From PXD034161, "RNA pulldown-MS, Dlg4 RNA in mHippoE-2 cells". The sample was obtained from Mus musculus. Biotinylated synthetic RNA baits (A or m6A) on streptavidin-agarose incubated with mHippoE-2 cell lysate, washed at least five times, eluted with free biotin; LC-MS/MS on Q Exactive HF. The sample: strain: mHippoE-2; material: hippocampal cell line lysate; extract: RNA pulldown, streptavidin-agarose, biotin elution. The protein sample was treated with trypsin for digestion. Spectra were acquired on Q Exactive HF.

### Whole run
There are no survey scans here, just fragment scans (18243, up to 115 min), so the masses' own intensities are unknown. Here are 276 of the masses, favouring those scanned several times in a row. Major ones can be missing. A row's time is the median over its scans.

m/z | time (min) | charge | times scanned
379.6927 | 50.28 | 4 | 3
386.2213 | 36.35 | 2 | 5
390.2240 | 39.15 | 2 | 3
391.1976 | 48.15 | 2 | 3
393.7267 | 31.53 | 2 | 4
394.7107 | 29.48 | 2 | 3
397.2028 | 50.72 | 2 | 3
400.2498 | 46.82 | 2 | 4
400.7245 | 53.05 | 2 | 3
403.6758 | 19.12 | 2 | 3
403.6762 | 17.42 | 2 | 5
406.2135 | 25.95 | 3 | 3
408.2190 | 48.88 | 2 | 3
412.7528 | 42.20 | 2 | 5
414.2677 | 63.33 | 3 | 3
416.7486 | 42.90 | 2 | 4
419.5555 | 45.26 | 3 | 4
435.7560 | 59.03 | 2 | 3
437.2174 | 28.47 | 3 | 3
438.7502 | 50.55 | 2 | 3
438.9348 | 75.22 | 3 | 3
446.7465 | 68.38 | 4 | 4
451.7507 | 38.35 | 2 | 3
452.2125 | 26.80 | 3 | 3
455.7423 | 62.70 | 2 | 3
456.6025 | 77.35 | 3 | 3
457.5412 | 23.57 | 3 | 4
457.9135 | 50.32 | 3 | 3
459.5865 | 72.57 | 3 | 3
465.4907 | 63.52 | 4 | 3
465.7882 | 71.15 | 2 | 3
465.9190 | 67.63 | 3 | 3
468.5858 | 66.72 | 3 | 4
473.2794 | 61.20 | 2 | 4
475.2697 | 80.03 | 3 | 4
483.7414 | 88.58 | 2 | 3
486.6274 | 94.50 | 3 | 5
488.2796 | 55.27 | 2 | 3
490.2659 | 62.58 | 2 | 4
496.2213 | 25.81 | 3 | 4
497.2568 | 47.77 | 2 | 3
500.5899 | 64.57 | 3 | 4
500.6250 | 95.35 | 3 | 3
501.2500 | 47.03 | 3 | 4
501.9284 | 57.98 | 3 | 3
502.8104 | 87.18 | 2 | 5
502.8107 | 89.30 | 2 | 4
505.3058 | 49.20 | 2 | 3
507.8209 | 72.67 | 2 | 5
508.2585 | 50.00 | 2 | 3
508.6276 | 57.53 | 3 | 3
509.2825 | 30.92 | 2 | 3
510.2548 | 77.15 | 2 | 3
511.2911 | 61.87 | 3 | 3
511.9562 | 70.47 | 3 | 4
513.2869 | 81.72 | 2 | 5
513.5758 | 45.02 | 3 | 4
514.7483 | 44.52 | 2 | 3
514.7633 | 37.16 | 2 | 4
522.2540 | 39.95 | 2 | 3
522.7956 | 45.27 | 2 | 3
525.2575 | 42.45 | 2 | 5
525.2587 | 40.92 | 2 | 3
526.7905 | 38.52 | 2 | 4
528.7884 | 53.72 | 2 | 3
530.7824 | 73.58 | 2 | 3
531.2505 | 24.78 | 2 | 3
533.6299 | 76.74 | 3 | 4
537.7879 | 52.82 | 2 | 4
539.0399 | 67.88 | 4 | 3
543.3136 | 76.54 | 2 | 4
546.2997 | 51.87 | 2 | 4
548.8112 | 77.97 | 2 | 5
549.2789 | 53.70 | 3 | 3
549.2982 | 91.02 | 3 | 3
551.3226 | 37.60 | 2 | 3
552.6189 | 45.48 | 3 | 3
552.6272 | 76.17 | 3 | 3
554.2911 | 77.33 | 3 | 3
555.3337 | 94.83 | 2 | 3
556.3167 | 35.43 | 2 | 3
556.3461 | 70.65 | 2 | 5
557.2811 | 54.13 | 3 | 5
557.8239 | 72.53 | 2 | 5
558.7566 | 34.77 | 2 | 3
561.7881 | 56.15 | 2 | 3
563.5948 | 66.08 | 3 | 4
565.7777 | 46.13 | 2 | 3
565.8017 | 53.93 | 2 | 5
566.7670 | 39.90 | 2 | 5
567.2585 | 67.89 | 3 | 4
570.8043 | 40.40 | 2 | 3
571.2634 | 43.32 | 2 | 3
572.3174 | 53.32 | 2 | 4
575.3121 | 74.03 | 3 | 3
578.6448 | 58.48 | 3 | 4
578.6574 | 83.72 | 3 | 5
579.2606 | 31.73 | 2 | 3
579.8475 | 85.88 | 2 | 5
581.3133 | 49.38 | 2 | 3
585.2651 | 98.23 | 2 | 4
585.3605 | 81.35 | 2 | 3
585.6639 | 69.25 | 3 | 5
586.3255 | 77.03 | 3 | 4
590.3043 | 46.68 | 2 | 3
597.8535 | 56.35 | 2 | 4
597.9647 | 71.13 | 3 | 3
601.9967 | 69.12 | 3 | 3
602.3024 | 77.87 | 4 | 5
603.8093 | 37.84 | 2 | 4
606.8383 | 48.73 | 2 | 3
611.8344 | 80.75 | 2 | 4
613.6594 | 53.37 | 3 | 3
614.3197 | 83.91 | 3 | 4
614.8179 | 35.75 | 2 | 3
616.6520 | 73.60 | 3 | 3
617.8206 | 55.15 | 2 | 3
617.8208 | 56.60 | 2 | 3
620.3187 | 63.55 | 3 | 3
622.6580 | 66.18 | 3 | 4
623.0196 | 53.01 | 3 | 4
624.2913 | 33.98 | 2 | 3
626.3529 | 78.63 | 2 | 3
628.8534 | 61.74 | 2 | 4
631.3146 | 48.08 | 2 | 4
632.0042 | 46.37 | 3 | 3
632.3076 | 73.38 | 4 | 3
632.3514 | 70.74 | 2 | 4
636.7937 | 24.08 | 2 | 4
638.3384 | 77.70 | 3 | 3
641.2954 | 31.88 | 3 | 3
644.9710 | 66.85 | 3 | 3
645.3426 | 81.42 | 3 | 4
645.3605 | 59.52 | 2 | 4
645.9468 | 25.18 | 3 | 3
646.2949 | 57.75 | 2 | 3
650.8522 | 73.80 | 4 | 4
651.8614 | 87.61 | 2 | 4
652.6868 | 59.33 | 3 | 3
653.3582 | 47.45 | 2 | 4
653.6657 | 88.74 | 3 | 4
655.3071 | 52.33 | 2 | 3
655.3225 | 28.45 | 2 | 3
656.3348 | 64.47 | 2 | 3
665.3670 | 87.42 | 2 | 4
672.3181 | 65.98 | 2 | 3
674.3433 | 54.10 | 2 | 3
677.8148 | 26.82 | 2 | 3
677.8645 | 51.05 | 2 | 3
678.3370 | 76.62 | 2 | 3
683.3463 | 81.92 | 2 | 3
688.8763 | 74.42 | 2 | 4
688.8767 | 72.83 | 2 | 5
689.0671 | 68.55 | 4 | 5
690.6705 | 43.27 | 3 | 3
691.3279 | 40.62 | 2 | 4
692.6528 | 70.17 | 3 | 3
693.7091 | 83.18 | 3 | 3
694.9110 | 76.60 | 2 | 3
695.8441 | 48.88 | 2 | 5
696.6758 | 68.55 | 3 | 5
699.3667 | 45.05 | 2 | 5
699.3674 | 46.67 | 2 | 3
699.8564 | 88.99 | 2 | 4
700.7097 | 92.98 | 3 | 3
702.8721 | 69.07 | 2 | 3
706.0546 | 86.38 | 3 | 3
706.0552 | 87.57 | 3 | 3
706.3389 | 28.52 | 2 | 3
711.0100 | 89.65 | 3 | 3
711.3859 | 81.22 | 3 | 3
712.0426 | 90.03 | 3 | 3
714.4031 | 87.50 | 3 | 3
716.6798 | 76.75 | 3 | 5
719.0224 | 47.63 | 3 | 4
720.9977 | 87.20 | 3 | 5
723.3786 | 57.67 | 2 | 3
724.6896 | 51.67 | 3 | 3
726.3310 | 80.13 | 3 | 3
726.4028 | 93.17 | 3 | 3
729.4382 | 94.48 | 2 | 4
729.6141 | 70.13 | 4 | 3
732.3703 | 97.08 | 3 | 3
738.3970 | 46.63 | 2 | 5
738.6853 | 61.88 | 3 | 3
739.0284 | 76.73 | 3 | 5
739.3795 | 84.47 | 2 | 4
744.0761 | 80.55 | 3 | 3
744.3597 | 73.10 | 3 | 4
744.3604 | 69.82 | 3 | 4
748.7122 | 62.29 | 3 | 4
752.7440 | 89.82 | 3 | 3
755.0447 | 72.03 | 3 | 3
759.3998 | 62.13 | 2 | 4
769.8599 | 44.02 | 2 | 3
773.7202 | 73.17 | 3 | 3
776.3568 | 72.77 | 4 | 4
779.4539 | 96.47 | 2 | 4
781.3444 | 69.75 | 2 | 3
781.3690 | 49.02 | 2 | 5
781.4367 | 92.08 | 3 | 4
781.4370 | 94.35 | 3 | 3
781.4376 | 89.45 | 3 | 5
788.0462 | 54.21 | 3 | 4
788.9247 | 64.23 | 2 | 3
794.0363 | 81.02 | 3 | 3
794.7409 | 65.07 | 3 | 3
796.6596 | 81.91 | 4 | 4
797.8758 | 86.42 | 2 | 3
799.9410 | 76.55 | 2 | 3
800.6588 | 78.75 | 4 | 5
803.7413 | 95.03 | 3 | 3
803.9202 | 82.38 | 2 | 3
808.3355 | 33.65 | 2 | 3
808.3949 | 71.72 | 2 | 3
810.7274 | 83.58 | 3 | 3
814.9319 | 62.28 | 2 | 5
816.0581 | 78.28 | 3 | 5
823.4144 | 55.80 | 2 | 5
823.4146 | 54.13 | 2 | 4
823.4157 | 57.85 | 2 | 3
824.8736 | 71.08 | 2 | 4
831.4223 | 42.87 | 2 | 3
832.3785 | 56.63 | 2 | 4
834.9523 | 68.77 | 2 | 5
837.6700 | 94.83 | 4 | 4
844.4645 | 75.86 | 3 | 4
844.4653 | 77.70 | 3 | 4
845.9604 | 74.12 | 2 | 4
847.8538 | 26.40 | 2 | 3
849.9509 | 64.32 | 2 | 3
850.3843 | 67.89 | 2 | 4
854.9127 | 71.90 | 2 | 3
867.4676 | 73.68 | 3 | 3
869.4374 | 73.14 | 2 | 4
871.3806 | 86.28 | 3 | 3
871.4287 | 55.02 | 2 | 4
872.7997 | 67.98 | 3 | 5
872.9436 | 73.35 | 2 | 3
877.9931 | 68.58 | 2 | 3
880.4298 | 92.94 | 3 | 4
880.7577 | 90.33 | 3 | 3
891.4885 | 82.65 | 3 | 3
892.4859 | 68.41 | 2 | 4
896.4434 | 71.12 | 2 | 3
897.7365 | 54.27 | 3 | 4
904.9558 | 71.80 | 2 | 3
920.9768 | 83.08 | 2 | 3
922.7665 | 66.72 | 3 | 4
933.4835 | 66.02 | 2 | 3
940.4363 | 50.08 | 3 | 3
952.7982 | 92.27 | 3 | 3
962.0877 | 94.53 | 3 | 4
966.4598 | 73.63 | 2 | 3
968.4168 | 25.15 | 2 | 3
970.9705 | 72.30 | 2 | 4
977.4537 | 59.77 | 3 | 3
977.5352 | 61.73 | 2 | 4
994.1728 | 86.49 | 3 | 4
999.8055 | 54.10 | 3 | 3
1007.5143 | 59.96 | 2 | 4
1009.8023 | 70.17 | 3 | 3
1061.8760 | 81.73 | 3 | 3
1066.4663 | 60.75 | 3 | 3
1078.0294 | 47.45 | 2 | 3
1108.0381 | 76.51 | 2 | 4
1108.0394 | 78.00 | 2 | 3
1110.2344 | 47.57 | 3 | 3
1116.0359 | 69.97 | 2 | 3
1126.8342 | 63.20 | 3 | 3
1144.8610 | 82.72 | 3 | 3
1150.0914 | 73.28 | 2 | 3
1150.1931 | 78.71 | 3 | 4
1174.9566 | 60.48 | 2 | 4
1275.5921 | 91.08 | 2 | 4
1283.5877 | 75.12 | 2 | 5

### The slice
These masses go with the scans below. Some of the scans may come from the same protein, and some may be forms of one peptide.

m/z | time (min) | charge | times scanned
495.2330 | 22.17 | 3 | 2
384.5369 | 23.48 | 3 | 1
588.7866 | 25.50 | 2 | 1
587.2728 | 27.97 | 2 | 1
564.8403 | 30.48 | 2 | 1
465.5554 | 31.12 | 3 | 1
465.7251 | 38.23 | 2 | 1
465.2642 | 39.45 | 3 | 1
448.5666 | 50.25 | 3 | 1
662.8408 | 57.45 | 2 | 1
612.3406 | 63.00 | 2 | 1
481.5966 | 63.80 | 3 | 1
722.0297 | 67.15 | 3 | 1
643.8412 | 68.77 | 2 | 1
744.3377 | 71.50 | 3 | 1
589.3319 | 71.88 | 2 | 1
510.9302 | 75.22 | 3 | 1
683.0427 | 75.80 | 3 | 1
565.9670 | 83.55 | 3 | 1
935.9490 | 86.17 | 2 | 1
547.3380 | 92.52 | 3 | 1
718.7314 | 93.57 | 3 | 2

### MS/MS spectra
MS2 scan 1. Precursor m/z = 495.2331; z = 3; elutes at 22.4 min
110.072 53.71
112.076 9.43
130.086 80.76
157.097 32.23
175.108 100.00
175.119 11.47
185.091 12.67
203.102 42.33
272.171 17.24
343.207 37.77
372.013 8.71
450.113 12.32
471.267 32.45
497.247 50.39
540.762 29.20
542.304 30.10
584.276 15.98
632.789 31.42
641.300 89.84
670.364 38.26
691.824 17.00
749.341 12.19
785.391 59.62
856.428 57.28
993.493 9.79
Potential peptides:
  TTQRDQQGC[+57.0215]HPR 90%
Source protein: ADP-ribosylation factor-like 6 interacting protein 4 (Arl6ip4, A0A0G2JDT7)
Marked peaks:
110.07: immonium H
175.11: a(2)
175.12: y(1)
185.09: b(2)-H2O
203.10: b(2)
272.17: y(2)
584.28: b(5)-H2O
632.79: y(10)-NH3(2+)
641.30: y(10)(2+)
691.82: y(11)(2+)
Likely co-fragmented peptide: TTNSSHANGAAQAPR (3+), giving y(3) 343.21, y(4) 471.27, y(5) 542.30, y(7) 670.36

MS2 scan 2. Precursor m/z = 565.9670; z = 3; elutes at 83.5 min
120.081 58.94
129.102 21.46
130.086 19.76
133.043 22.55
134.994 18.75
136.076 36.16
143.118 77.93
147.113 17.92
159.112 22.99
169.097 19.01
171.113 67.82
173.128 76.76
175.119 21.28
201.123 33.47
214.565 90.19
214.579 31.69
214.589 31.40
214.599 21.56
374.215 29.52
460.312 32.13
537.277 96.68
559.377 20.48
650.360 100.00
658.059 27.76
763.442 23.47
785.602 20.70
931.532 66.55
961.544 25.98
Potential peptides:
  SLC[+57.0215]YQLPALLYAQR 99%
Source protein: ATP-dependent DNA helicase Q4 (Recql4, Q75NR7)
Marked peaks:
133.04: immonium C(cam)
136.08: immonium Y
169.10: PA internal
173.13: a(2)
175.12: y(1)
201.12: b(2)
374.22: y(3)
537.28: y(4)
650.36: y(5)
763.44: y(6)
931.53: y(8)

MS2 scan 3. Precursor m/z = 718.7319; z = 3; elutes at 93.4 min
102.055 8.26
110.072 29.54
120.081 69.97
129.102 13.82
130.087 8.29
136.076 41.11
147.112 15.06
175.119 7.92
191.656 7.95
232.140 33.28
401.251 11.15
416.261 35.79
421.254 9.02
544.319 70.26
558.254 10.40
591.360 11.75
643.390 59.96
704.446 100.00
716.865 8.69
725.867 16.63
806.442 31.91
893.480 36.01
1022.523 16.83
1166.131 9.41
Potential peptides:
  AVLHLGLPPSFESYVQAIGR 99%
Source protein: ATP-dependent DNA helicase Q4 (Recql4, Q75NR7)
Marked peaks:
102.06: immonium E
110.07: immonium H
120.08: immonium F
136.08: immonium Y
175.12: y(1)
232.14: y(2)
401.25: b(8)(2+)
416.26: y(4)
421.25: b(4)
544.32: y(5)
558.25: PPSFE internal
591.36: b(6)
643.39: y(6)
704.45: b(7)
716.87: y(13)-H2O(2+)
725.87: y(13)(2+)
806.44: y(7)
893.48: y(8)
1022.52: y(9)

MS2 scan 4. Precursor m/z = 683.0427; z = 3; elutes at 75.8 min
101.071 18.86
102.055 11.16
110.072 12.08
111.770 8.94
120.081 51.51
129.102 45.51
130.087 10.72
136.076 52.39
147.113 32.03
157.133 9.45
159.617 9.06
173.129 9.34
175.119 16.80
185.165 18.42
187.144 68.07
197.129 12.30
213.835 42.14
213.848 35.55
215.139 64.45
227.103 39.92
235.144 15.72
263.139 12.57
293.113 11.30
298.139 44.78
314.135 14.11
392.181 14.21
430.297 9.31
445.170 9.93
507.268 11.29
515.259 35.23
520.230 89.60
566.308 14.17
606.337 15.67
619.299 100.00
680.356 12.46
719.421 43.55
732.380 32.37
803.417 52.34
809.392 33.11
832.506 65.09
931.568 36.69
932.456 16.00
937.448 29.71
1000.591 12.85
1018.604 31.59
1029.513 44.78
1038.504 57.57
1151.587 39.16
Potential peptides:
  AAQVHVLIVSPEALVGC[+57.0215]GAR 99%
Source protein: ATP-dependent DNA helicase Q4 (Recql4, Q75NR7)
Marked peaks:
101.07: immonium Q
102.06: immonium E
110.07: immonium H
175.12: y(1)
227.10: PE internal
298.14: PEA internal
314.14: SPE internal
507.27: b(5)
515.26: y(10)(2+)
520.23: y(5)
606.34: b(6)
619.30: y(6)
719.42: b(7)
732.38: y(7)
803.42: y(8)
832.51: b(8)
931.57: b(9)
932.46: y(9)
1000.59: b(10)-H2O
1018.60: b(10)
1029.51: y(10)
Likely co-fragmented peptide: TLLTQENPFFR (2+), giving b(2) 215.14, y(4) 566.31, y(5) 680.36, y(6) 809.39, y(7) 937.45, y(8) 1038.50, y(9) 1151.59

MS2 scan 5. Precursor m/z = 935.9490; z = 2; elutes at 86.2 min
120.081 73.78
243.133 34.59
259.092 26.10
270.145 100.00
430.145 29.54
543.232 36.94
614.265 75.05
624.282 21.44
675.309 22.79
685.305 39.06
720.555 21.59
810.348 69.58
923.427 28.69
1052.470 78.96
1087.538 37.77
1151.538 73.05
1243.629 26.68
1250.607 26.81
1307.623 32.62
Potential peptides:
  SSLEFGVVELADSM[+15.9949]GWK 90%
Source protein: ATP-dependent DNA helicase Q4 (Recql4, Q75NR7)
Marked peaks:
120.08: immonium F
243.13: LE internal
270.15: b(3)-H2O
624.28: y(5)
675.31: y(6)-CH4SO
810.35: y(7)
923.43: y(8)
1052.47: y(9)
1087.54: y(10)-CH4SO
1151.54: y(10)
1243.63: y(12)-CH4SO
1250.61: y(11)
1307.62: y(12)

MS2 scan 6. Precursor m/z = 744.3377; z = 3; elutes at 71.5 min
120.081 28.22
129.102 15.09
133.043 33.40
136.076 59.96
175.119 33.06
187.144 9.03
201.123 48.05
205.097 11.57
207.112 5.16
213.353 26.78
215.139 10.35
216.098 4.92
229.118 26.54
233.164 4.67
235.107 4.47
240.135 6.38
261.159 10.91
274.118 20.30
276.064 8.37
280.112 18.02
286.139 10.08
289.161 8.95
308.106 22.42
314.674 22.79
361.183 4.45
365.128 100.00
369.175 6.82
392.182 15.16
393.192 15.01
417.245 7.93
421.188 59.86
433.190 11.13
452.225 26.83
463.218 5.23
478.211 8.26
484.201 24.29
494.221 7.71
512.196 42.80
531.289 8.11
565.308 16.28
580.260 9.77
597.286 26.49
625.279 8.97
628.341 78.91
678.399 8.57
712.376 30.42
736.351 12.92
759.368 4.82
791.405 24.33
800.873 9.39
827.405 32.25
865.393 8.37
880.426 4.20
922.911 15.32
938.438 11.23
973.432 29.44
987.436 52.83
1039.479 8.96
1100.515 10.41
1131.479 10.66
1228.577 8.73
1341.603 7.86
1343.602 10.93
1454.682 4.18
Potential peptides:
  GDLTDEEKDQIC[+57.0215]DFLYNR 99%
Source protein: ATP-dependent DNA helicase Q4 (Recql4, Q75NR7)
Marked peaks:
120.08: immonium F
133.04: immonium C(cam)
136.08: immonium Y
175.12: y(1)
286.14: b(3)
289.16: y(2)
369.18: b(4)-H2O
452.23: y(3)
484.20: b(5)-H2O
494.22: y(7)(2+)
565.31: y(4)
712.38: y(5)
736.35: y(11)(2+)
800.87: y(12)(2+)
827.41: y(6)
865.39: y(13)(2+)
922.91: y(14)(2+)
973.43: y(15)(2+)
987.44: y(7)
1100.52: y(8)
1131.48: b(10)
1228.58: y(9)
1343.60: y(10)
1454.68: y(11)-NH3
Likely co-fragmented peptide: DLYANTVLSGGTTM[+15.9949]YPGIADR (3+), giving b(2) 229.12, y(3) 361.18, b(3) 392.18, b(4) 463.22, y(5) 531.29, y(6) 628.34, y(7) 791.41, y(8) 938.44, y(13) 1341.60

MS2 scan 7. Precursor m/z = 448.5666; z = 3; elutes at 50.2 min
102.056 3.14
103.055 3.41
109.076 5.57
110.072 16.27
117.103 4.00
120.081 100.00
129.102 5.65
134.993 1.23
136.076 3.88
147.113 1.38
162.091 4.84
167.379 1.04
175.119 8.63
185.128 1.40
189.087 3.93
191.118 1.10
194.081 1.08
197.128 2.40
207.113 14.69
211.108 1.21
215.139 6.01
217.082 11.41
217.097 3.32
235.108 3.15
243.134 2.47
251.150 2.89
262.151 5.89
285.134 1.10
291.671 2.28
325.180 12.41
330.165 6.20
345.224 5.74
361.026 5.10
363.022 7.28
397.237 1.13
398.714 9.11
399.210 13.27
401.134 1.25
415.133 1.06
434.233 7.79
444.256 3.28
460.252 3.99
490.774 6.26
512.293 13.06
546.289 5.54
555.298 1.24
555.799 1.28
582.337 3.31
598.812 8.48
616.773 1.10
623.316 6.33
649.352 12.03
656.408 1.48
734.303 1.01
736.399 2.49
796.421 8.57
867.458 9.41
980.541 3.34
Potential peptides:
  FSELAFHLHSR 99%
Source protein: ATP-dependent DNA helicase Q4 (Recql4, Q75NR7)
Marked peaks:
102.06: immonium E
110.07: immonium H
120.08: immonium F
175.12: y(1)
185.13: LA internal
189.09: SE-CO internal
207.11: a(2)
215.14: EL-CO internal
217.08: SE internal
217.10: b(2)-H2O
235.11: b(2)
243.13: EL internal
251.15: HL internal
262.15: y(2)
285.13: FH internal
325.18: y(5)(2+)
330.17: SEL internal
398.71: y(6)(2+)
399.21: y(3)
434.23: y(7)(2+)
490.77: y(8)(2+)
512.29: y(4)
546.29: y(9)-H2O(2+)
555.30: y(9)(2+)
555.80: y(9)(2+)+i
598.81: y(10)(2+)
649.35: y(5)
796.42: y(6)
867.46: y(7)
980.54: y(8)

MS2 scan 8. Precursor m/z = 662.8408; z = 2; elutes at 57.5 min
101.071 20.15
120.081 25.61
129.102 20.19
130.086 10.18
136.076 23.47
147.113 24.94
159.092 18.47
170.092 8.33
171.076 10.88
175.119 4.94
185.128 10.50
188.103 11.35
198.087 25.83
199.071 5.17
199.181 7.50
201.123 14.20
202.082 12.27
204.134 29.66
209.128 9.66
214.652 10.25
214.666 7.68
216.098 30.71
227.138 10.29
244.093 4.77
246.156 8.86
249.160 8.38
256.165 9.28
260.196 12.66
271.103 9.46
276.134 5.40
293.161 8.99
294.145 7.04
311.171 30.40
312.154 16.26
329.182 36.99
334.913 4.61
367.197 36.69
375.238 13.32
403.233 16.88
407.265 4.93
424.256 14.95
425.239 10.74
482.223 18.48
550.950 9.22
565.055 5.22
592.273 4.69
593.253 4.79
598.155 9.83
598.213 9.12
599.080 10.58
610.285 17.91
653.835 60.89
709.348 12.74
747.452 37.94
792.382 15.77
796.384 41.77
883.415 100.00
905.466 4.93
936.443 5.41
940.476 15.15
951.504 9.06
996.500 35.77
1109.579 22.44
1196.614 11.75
Potential peptides:
  QSLLSSVQDYGK 99%
Source protein: ATP-dependent DNA helicase Q4 (Recql4, Q75NR7)
Marked peaks:
101.07: a(1)
129.10: y(1)-H2O
130.09: y(1)-NH3
136.08: immonium Y
147.11: y(1)
188.10: a(2)
198.09: b(2)-H2O
199.07: b(2)-NH3
201.12: SL internal
204.13: y(2)
216.10: b(2)
244.09: QD internal
311.17: b(3)-H2O
312.15: b(3)-NH3
329.18: b(3)
367.20: y(3)
424.26: b(4)-H2O
425.24: b(4)-NH3
482.22: y(4)
592.27: y(5)-H2O
593.25: y(5)-NH3
610.29: y(5)
653.84: p-H2O(2+)
709.35: y(6)
796.38: y(7)
883.42: y(8)
940.48: b(9)-H2O
996.50: y(9)
1109.58: y(10)
1196.61: y(11)

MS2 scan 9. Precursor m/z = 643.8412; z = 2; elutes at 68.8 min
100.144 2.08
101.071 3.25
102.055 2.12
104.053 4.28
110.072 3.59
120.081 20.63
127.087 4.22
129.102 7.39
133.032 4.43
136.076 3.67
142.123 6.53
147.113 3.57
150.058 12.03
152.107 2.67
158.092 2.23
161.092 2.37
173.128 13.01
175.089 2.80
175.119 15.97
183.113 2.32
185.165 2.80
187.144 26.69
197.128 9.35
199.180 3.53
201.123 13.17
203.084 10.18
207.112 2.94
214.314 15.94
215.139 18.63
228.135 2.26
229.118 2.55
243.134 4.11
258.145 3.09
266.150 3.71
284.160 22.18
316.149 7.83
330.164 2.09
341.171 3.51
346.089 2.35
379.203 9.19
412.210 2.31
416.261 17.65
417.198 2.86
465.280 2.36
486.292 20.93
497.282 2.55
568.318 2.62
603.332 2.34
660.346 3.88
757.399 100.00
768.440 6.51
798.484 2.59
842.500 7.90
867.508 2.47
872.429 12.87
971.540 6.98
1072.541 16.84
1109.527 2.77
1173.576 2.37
Potential peptides:
  LTSLDPGWLER 99%
Source protein: ATP-dependent DNA helicase Q4 (Recql4, Q75NR7)
Marked peaks:
102.06: immonium E
158.09: y(1)-NH3
173.13: SL-CO internal
175.12: y(1)
183.11: SL-H2O internal
187.14: a(2)
197.13: b(2)-H2O
201.12: SL internal
215.14: b(2)
229.12: LD internal
243.13: LE internal
284.16: b(3)-H2O
316.15: SLD internal
379.20: y(6)(2+)
417.20: TSLD internal
660.35: y(5)
757.40: y(6)
872.43: y(7)
1072.54: y(9)

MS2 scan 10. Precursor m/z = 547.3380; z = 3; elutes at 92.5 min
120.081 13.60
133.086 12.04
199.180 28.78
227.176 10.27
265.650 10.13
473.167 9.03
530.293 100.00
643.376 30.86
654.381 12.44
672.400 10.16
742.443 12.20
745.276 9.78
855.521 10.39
Potential peptides:
  ILSGISTLLVLPTGAGK 90%
Source protein: ATP-dependent DNA helicase Q4 (Recql4, Q75NR7)
Marked peaks:
199.18: a(2)
227.18: b(2)
265.65: y(6)(2+)
530.29: y(6)
643.38: y(7)
654.38: b(7)-H2O
742.44: y(8)
855.52: y(9)

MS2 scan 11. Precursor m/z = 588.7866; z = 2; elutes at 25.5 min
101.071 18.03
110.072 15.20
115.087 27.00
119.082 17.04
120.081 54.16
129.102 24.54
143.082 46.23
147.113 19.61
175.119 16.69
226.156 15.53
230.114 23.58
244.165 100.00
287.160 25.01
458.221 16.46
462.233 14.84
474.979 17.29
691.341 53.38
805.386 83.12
Potential peptides:
  AATQNTQSMPK 99%
Source protein: ATP-dependent DNA helicase Q4 (Recql4, Q75NR7)
Marked peaks:
101.07: immonium Q
115.09: a(2)
129.10: y(1)-H2O
143.08: b(2)
147.11: y(1)
226.16: y(2)-H2O
230.11: TQ internal
244.17: y(2)
458.22: y(8)-H2O(2+)
462.23: y(4)
691.34: y(6)
805.39: y(7)

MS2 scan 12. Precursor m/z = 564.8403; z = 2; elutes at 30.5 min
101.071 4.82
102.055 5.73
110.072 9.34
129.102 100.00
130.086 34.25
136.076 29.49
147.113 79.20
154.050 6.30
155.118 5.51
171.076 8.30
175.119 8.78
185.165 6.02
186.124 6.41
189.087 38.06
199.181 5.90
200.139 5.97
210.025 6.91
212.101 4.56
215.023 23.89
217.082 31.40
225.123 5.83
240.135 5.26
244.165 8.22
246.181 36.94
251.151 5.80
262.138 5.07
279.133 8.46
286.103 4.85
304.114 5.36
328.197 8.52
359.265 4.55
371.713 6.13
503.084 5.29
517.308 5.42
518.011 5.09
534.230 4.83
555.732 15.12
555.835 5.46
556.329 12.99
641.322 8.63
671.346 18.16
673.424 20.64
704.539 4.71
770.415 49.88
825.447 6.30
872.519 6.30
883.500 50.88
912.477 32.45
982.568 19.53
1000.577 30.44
Potential peptides:
  KGAAQGTGVLVK 99%
Source protein: ATP-dependent DNA helicase Q4 (Recql4, Q75NR7)
Marked peaks:
101.07: immonium Q
129.10: y(1)-H2O
130.09: y(1)-NH3
147.11: y(1)
186.12: b(2)
240.14: b(3)-NH3
246.18: y(2)
328.20: b(4)
359.27: y(3)
555.84: p-H2O(2+)
556.33: p-NH3(2+)
671.35: b(8)
673.42: y(7)
770.42: b(9)
872.52: y(9)
883.50: b(10)
982.57: b(11)
1000.58: y(11)

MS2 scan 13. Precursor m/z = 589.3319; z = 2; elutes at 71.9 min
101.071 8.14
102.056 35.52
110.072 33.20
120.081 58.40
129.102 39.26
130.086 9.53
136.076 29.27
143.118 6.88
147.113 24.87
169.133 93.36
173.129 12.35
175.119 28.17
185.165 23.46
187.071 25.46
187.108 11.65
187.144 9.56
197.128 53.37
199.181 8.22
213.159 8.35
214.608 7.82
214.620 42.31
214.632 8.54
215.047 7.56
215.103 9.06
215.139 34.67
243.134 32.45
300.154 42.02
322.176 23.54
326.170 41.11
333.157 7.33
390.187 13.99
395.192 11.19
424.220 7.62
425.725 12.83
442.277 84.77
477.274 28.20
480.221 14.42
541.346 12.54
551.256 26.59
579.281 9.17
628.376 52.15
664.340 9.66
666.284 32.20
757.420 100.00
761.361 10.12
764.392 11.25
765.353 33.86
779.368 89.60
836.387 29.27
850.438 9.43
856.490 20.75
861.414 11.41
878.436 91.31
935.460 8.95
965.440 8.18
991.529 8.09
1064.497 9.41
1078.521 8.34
Potential peptides:
  [-17.0265]-QIPVESVPGIR 99%
Source protein: Histone acetyltransferase KAT2A (Kat2a, Q9JHD2)
Marked peaks:
101.07: immonium Q
102.06: immonium E
175.12: y(1)
197.13: a(2)
322.18: b(3)
326.17: PVE internal
442.28: y(4)
477.27: y(9)(2+)
541.35: y(5)
628.38: y(6)
757.42: y(7)
856.49: y(8)

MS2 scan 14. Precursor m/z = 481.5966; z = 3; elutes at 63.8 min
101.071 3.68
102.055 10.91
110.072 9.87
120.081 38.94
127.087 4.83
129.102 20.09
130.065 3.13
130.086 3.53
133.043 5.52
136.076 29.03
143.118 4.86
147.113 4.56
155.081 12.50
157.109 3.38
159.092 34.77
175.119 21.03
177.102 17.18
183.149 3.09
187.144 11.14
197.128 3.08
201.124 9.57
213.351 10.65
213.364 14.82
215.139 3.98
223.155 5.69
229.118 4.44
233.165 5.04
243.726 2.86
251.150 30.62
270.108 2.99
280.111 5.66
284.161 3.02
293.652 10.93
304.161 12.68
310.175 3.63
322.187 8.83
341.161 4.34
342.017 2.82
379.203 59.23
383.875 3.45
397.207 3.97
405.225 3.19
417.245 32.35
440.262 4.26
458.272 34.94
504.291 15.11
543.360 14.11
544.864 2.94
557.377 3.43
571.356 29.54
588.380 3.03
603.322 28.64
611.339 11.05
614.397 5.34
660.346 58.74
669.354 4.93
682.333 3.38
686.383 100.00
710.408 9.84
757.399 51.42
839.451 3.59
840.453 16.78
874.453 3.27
Against scan 9, this peptide measures about 156.10 Da heavier. Recurring here: scan 9's y(1), y(5), y(6) and y(6)(2+).
Potential peptides:
  RLTSLDPGWLER 99%
Source protein: ATP-dependent DNA helicase Q4 (Recql4, Q75NR7)
Marked peaks:
102.06: immonium E
127.09: b(2)-NH3(2+)
155.08: PG internal
157.11: y(1)-H2O
159.09: immonium W
175.12: y(1)
187.14: LT-CO internal
197.13: LT-H2O internal
201.12: SL internal
215.14: LT internal
229.12: LD internal
270.11: DPG internal
293.65: y(4)-NH3(2+)
304.16: y(2)
341.16: PGW internal
379.20: y(6)(2+)
417.25: y(3)
440.26: b(4)-H2O
458.27: b(4)
543.36: a(5)
571.36: b(5)
603.32: y(4)
660.35: y(5)
669.35: b(6)-NH3
686.38: b(6)
757.40: y(6)
840.45: b(8)
Likely co-fragmented peptide: HIPGVVEVTLSYK (3+), giving y(1) 147.11, b(2) 251.15, y(2) 310.18, y(3) 397.21, b(4) 405.23, b(5) 504.29, y(5) 611.34, y(6) 710.41, y(7) 839.45

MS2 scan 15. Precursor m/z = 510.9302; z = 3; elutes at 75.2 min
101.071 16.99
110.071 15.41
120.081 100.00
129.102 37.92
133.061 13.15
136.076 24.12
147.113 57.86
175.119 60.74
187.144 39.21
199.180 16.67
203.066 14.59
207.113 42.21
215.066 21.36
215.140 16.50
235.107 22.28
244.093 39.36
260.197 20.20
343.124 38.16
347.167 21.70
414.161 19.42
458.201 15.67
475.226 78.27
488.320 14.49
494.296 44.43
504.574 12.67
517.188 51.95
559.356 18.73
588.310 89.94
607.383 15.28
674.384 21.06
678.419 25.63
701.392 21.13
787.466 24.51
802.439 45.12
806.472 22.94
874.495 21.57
Potential peptides:
  DSDQALVTLLQGDR 99%
Source protein: ATP-dependent DNA helicase Q4 (Recql4, Q75NR7)
Marked peaks:
101.07: immonium Q
175.12: y(1)
203.07: b(2)
347.17: y(3)
458.20: y(4)-NH3
475.23: y(4)
517.19: b(5)
588.31: y(5)
701.39: y(6)
802.44: y(7)
Likely co-fragmented peptide: FSLDALSLR (2+), giving b(2) 235.11, y(4) 488.32, y(5) 559.36, y(6) 674.38, y(7) 787.47, y(8) 874.50

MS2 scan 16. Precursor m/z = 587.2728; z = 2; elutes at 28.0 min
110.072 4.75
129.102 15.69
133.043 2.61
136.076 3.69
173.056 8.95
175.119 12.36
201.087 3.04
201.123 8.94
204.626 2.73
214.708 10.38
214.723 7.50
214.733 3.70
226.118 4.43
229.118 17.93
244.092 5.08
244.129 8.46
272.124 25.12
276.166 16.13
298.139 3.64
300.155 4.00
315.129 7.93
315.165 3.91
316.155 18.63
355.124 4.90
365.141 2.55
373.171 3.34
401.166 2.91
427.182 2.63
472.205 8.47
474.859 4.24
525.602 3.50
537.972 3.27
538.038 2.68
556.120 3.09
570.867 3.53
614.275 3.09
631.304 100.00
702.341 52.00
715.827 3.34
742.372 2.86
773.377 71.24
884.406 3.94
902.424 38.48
Potential peptides:
  GDVEAAPEETR 99%
Source protein: ATP-dependent DNA helicase Q4 (Recql4, Q75NR7)
Marked peaks:
173.06: b(2)
175.12: y(1)
201.09: EA internal
201.12: VE-CO internal
229.12: VE internal
244.13: a(3)
272.12: b(3)
276.17: y(2)
298.14: APE internal
300.16: VEA internal
316.16: y(5)(2+)
373.17: a(4)
401.17: b(4)
427.18: APEE internal
472.21: b(5)
614.28: y(5)-NH3
631.30: y(5)
702.34: y(6)
773.38: y(7)
884.41: y(8)-H2O
902.42: y(8)

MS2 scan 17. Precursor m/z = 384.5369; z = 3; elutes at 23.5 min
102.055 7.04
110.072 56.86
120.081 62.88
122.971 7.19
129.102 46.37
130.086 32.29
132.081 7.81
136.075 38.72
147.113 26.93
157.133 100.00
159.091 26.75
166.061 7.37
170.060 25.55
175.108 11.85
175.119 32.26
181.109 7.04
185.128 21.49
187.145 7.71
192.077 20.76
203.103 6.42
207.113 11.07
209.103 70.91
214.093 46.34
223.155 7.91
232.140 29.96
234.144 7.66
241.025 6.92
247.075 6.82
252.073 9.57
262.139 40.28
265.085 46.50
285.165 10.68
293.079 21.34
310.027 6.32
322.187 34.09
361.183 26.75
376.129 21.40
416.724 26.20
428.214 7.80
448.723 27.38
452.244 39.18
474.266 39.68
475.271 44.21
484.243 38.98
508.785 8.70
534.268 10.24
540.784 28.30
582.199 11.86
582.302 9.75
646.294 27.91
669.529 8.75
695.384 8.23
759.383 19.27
Potential peptides:
  ALAHLHQM[+15.9949]SK 99%
Source protein: ATP-dependent DNA helicase Q4 (Recql4, Q75NR7)
Marked peaks:
110.07: immonium H
129.10: y(1)-H2O
130.09: y(1)-NH3
147.11: y(1)
157.13: a(2)
185.13: b(2)
234.14: y(2)
322.19: b(6)(2+)
416.72: y(7)-CH4SO(2+)
448.72: y(7)(2+)
452.24: y(8)-CH4SO(2+)
484.24: y(8)(2+)
508.79: y(9)-CH4SO(2+)
540.78: y(9)(2+)
582.30: y(5)-CH4SO
646.29: y(5)
695.38: y(6)-CH4SO
759.38: y(6)

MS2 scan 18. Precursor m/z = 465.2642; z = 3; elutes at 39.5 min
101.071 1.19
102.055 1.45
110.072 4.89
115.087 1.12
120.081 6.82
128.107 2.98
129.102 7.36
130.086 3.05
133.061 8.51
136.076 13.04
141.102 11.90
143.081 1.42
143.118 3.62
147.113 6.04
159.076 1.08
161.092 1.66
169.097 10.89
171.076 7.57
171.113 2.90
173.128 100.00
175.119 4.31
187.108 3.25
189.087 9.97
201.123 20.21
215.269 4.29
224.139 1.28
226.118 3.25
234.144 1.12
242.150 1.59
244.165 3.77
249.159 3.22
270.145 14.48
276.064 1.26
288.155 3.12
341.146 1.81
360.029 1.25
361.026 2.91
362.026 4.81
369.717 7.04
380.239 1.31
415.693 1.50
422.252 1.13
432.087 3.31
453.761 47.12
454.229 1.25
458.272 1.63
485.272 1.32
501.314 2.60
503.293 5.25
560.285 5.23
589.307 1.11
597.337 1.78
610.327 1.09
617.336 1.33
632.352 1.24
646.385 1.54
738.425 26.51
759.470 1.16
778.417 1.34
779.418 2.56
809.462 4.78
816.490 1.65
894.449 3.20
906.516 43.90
Potential peptides:
  SLSTVPAPRPPGSK 99%
Source protein: ATP-dependent DNA helicase Q4 (Recql4, Q75NR7)
Marked peaks:
129.10: y(1)-H2O
130.09: y(1)-NH3
141.10: PA-CO internal
147.11: y(1)
161.09: ST-CO internal
169.10: PA internal
171.08: ST-H2O internal
173.13: a(2)
189.09: ST internal
201.12: b(2)
234.14: y(2)
270.15: b(3)-H2O
288.16: b(3)
369.72: y(7)(2+)
422.25: PAPR internal
453.76: y(9)(2+)
485.27: y(5)
503.29: y(10)(2+)
597.34: y(12)(2+)
738.43: y(7)
809.46: y(8)
906.52: y(9)

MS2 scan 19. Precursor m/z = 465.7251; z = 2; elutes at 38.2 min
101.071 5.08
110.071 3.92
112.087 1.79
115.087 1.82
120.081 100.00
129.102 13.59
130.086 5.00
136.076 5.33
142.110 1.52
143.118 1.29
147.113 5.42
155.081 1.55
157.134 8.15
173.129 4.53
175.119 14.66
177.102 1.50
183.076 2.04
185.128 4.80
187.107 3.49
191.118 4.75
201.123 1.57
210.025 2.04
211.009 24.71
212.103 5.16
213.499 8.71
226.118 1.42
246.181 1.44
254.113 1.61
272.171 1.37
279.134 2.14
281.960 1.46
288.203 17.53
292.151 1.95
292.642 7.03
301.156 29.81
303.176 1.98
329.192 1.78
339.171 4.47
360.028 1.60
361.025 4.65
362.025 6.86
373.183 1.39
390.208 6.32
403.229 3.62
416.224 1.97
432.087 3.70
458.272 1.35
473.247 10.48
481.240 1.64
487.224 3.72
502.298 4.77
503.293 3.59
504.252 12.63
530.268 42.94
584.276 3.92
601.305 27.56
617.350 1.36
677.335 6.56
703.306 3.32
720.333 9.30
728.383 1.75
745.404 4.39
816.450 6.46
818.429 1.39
Potential peptides:
  [-17.0265]-QAAFGGSGPR 99%
Source protein: ATP-dependent DNA helicase Q4 (Recql4, Q75NR7)
Marked peaks:
101.07: immonium Q
112.09: immonium R-NH3
120.08: immonium F
155.08: a(2)
175.12: y(1)
183.08: b(2)
226.12: a(3)
254.11: b(3)
272.17: y(2)
329.19: y(3)
339.17: y(7)(2+)
416.22: y(4)
473.25: y(5)
530.27: y(6)
677.34: y(7)

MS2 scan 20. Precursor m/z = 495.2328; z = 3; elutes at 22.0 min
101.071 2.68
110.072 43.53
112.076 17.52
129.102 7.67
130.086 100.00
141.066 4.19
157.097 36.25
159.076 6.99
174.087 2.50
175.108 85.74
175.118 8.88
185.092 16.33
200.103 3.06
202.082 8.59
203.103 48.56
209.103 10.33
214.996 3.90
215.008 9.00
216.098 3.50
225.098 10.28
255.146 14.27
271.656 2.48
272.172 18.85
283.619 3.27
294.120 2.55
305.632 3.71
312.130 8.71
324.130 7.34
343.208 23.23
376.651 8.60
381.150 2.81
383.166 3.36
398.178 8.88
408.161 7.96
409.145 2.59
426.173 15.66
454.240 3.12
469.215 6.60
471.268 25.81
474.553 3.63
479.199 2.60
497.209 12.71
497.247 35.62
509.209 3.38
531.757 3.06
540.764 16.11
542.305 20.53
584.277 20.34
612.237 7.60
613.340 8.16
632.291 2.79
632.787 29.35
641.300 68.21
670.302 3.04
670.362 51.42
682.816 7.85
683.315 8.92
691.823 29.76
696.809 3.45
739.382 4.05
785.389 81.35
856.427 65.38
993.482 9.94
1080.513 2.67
The same precursor as scan 1 and at about the same time. Recurring here: scan 1's b(2), y(1), y(2), y(10)(2+) and y(11)(2+).
Potential peptides:
  TTQRDQQGC[+57.0215]HPR 85%
Source protein: ADP-ribosylation factor-like 6 interacting protein 4 (Arl6ip4, A0A0G2JDT7)
Marked peaks:
101.07: immonium Q
110.07: immonium H
175.11: a(2)
175.12: y(1)
185.09: b(2)-H2O
203.10: b(2)
255.15: y(2)-NH3
272.17: y(2)
584.28: b(5)-H2O
632.29: y(10)-H2O(2+)
632.79: y(10)-NH3(2+)
641.30: y(10)(2+)
682.82: y(11)-H2O(2+)
683.32: y(11)-NH3(2+)
691.82: y(11)(2+)
Likely co-fragmented peptide: TTNSSHANGAAQAPR (3+), giving y(3) 343.21, y(4) 471.27, y(5) 542.31, y(6) 613.34, y(7) 670.36

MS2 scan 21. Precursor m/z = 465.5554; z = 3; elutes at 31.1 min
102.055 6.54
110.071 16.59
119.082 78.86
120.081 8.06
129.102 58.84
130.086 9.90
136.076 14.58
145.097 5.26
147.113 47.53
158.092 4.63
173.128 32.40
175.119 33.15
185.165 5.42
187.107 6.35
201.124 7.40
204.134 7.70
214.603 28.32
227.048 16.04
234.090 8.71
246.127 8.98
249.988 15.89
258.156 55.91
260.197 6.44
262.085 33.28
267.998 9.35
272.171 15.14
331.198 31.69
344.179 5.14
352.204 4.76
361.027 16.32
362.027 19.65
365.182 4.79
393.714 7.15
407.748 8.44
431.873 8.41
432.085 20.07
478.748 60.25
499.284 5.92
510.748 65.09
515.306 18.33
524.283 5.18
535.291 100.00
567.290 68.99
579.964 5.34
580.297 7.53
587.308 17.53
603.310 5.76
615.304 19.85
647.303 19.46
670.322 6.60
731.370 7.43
Potential peptides:
  TC[+57.0215]LSM[+15.9949]VGDSRPR 99%
Source protein: ATP-dependent DNA helicase Q4 (Recql4, Q75NR7)
Marked peaks:
158.09: y(1)-NH3
175.12: y(1)
234.09: a(2)
258.16: y(4)(2+)
262.09: b(2)
272.17: y(2)
344.18: y(6)(2+)
393.71: y(7)(2+)
431.87: y(11)(3+)
478.75: y(9)-CH4SO(2+)
510.75: y(9)(2+)
515.31: y(4)
535.29: y(10)-CH4SO(2+)
567.29: y(10)(2+)
615.30: y(11)-CH4SO(2+)
647.30: y(11)(2+)
670.32: y(6)-NH3

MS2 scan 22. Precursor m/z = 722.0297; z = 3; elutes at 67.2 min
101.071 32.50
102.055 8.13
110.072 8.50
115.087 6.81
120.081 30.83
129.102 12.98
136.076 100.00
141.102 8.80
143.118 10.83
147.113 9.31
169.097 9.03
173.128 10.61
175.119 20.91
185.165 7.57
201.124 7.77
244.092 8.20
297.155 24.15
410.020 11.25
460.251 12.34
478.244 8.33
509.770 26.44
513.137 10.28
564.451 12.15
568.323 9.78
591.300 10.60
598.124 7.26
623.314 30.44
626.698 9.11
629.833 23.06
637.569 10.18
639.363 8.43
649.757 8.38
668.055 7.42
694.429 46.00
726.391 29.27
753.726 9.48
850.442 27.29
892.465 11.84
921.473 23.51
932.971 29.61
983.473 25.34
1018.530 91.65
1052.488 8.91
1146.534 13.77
Potential peptides:
  IFHGIASPC[+57.0215]YPAQVYGLDR 99%
Source protein: ATP-dependent DNA helicase Q4 (Recql4, Q75NR7)
Marked peaks:
101.07: immonium Q
110.07: immonium H
120.08: immonium F
136.08: immonium Y
141.10: PA-CO internal
169.10: PA internal
175.12: y(1)
297.16: PAQ internal
460.25: y(4)
509.77: y(9)(2+)
568.32: b(5)
591.30: y(10)(2+)
623.31: y(5)
639.36: b(6)
726.39: b(7)
850.44: y(7)
921.47: y(8)
983.47: b(9)
1018.53: y(9)
1146.53: b(10)

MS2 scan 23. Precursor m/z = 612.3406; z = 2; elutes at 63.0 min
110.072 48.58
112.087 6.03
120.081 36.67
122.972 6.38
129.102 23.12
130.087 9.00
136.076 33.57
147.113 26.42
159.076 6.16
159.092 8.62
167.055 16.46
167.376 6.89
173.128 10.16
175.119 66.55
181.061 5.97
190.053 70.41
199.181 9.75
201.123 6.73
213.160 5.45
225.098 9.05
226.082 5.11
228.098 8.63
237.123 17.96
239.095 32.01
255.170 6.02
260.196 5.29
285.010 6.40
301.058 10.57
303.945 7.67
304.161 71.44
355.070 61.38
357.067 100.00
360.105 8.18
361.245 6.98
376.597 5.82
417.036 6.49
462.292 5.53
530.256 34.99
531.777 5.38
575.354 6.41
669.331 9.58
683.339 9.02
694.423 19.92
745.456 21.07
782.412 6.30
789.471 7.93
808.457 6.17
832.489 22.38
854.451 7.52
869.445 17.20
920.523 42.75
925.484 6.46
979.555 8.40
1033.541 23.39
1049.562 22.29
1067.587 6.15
Potential peptides:
  [-17.0265]-QLLSLRPEER 90%
Source protein: ATP-dependent DNA helicase Q4 (Recql4, Q75NR7)
Marked peaks:
112.09: immonium R-NH3
175.12: y(1)
304.16: y(2)
530.26: y(4)
669.33: y(5)-NH3
694.42: b(6)
782.41: y(6)-NH3
869.45: y(7)-NH3
920.52: b(8)
1049.56: b(9)

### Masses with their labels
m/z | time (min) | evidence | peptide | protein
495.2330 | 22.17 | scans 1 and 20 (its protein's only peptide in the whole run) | TTQRDQQGC[+57.0215]HPR | Arl6ip4 (rests on one peptide)
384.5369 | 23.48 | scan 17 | ALAHLHQM[+15.9949]SK | Recql4
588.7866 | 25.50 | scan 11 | AATQNTQSMPK | Recql4
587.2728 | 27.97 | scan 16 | GDVEAAPEETR | Recql4
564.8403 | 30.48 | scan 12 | KGAAQGTGVLVK | Recql4
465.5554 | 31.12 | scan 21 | TC[+57.0215]LSM[+15.9949]VGDSRPR | Recql4
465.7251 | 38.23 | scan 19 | [-17.0265]-QAAFGGSGPR | Recql4
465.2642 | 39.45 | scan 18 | SLSTVPAPRPPGSK | Recql4
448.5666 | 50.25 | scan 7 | FSELAFHLHSR | Recql4
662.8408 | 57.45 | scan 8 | QSLLSSVQDYGK | Recql4
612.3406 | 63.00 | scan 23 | [-17.0265]-QLLSLRPEER | Recql4
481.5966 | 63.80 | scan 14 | RLTSLDPGWLER | Recql4
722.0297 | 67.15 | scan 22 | IFHGIASPC[+57.0215]YPAQVYGLDR | Recql4
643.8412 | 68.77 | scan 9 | LTSLDPGWLER | Recql4
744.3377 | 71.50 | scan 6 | GDLTDEEKDQIC[+57.0215]DFLYNR | Recql4
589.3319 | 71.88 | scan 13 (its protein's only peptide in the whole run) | [-17.0265]-QIPVESVPGIR | Kat2a (rests on one peptide)
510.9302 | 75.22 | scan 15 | DSDQALVTLLQGDR | Recql4
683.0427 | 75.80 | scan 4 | AAQVHVLIVSPEALVGC[+57.0215]GAR | Recql4
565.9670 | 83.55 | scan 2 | SLC[+57.0215]YQLPALLYAQR | Recql4
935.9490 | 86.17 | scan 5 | SSLEFGVVELADSM[+15.9949]GWK | Recql4
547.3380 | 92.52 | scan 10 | ILSGISTLLVLPTGAGK | Recql4
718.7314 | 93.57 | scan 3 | AVLHLGLPPSFESYVQAIGR | Recql4

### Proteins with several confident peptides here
- Scans 2, 3, 4, 5, 6, 7, 8, 9, 10, 11, 12, 14, 15, 16, 17, 18, 19, 21, 22 and 23: 20 peptides of ATP-dependent DNA helicase Q4 (Recql4, Q75NR7). These scans cover residues 29-39, 86-108, 134-147, 183-194, 379-388, 509-539, 588-607, 705-718, 744-755, 807-826, 992-1008, 1027-1067, 1075-1084, 1153-1162 and 1171-1189 of its 1216 residues.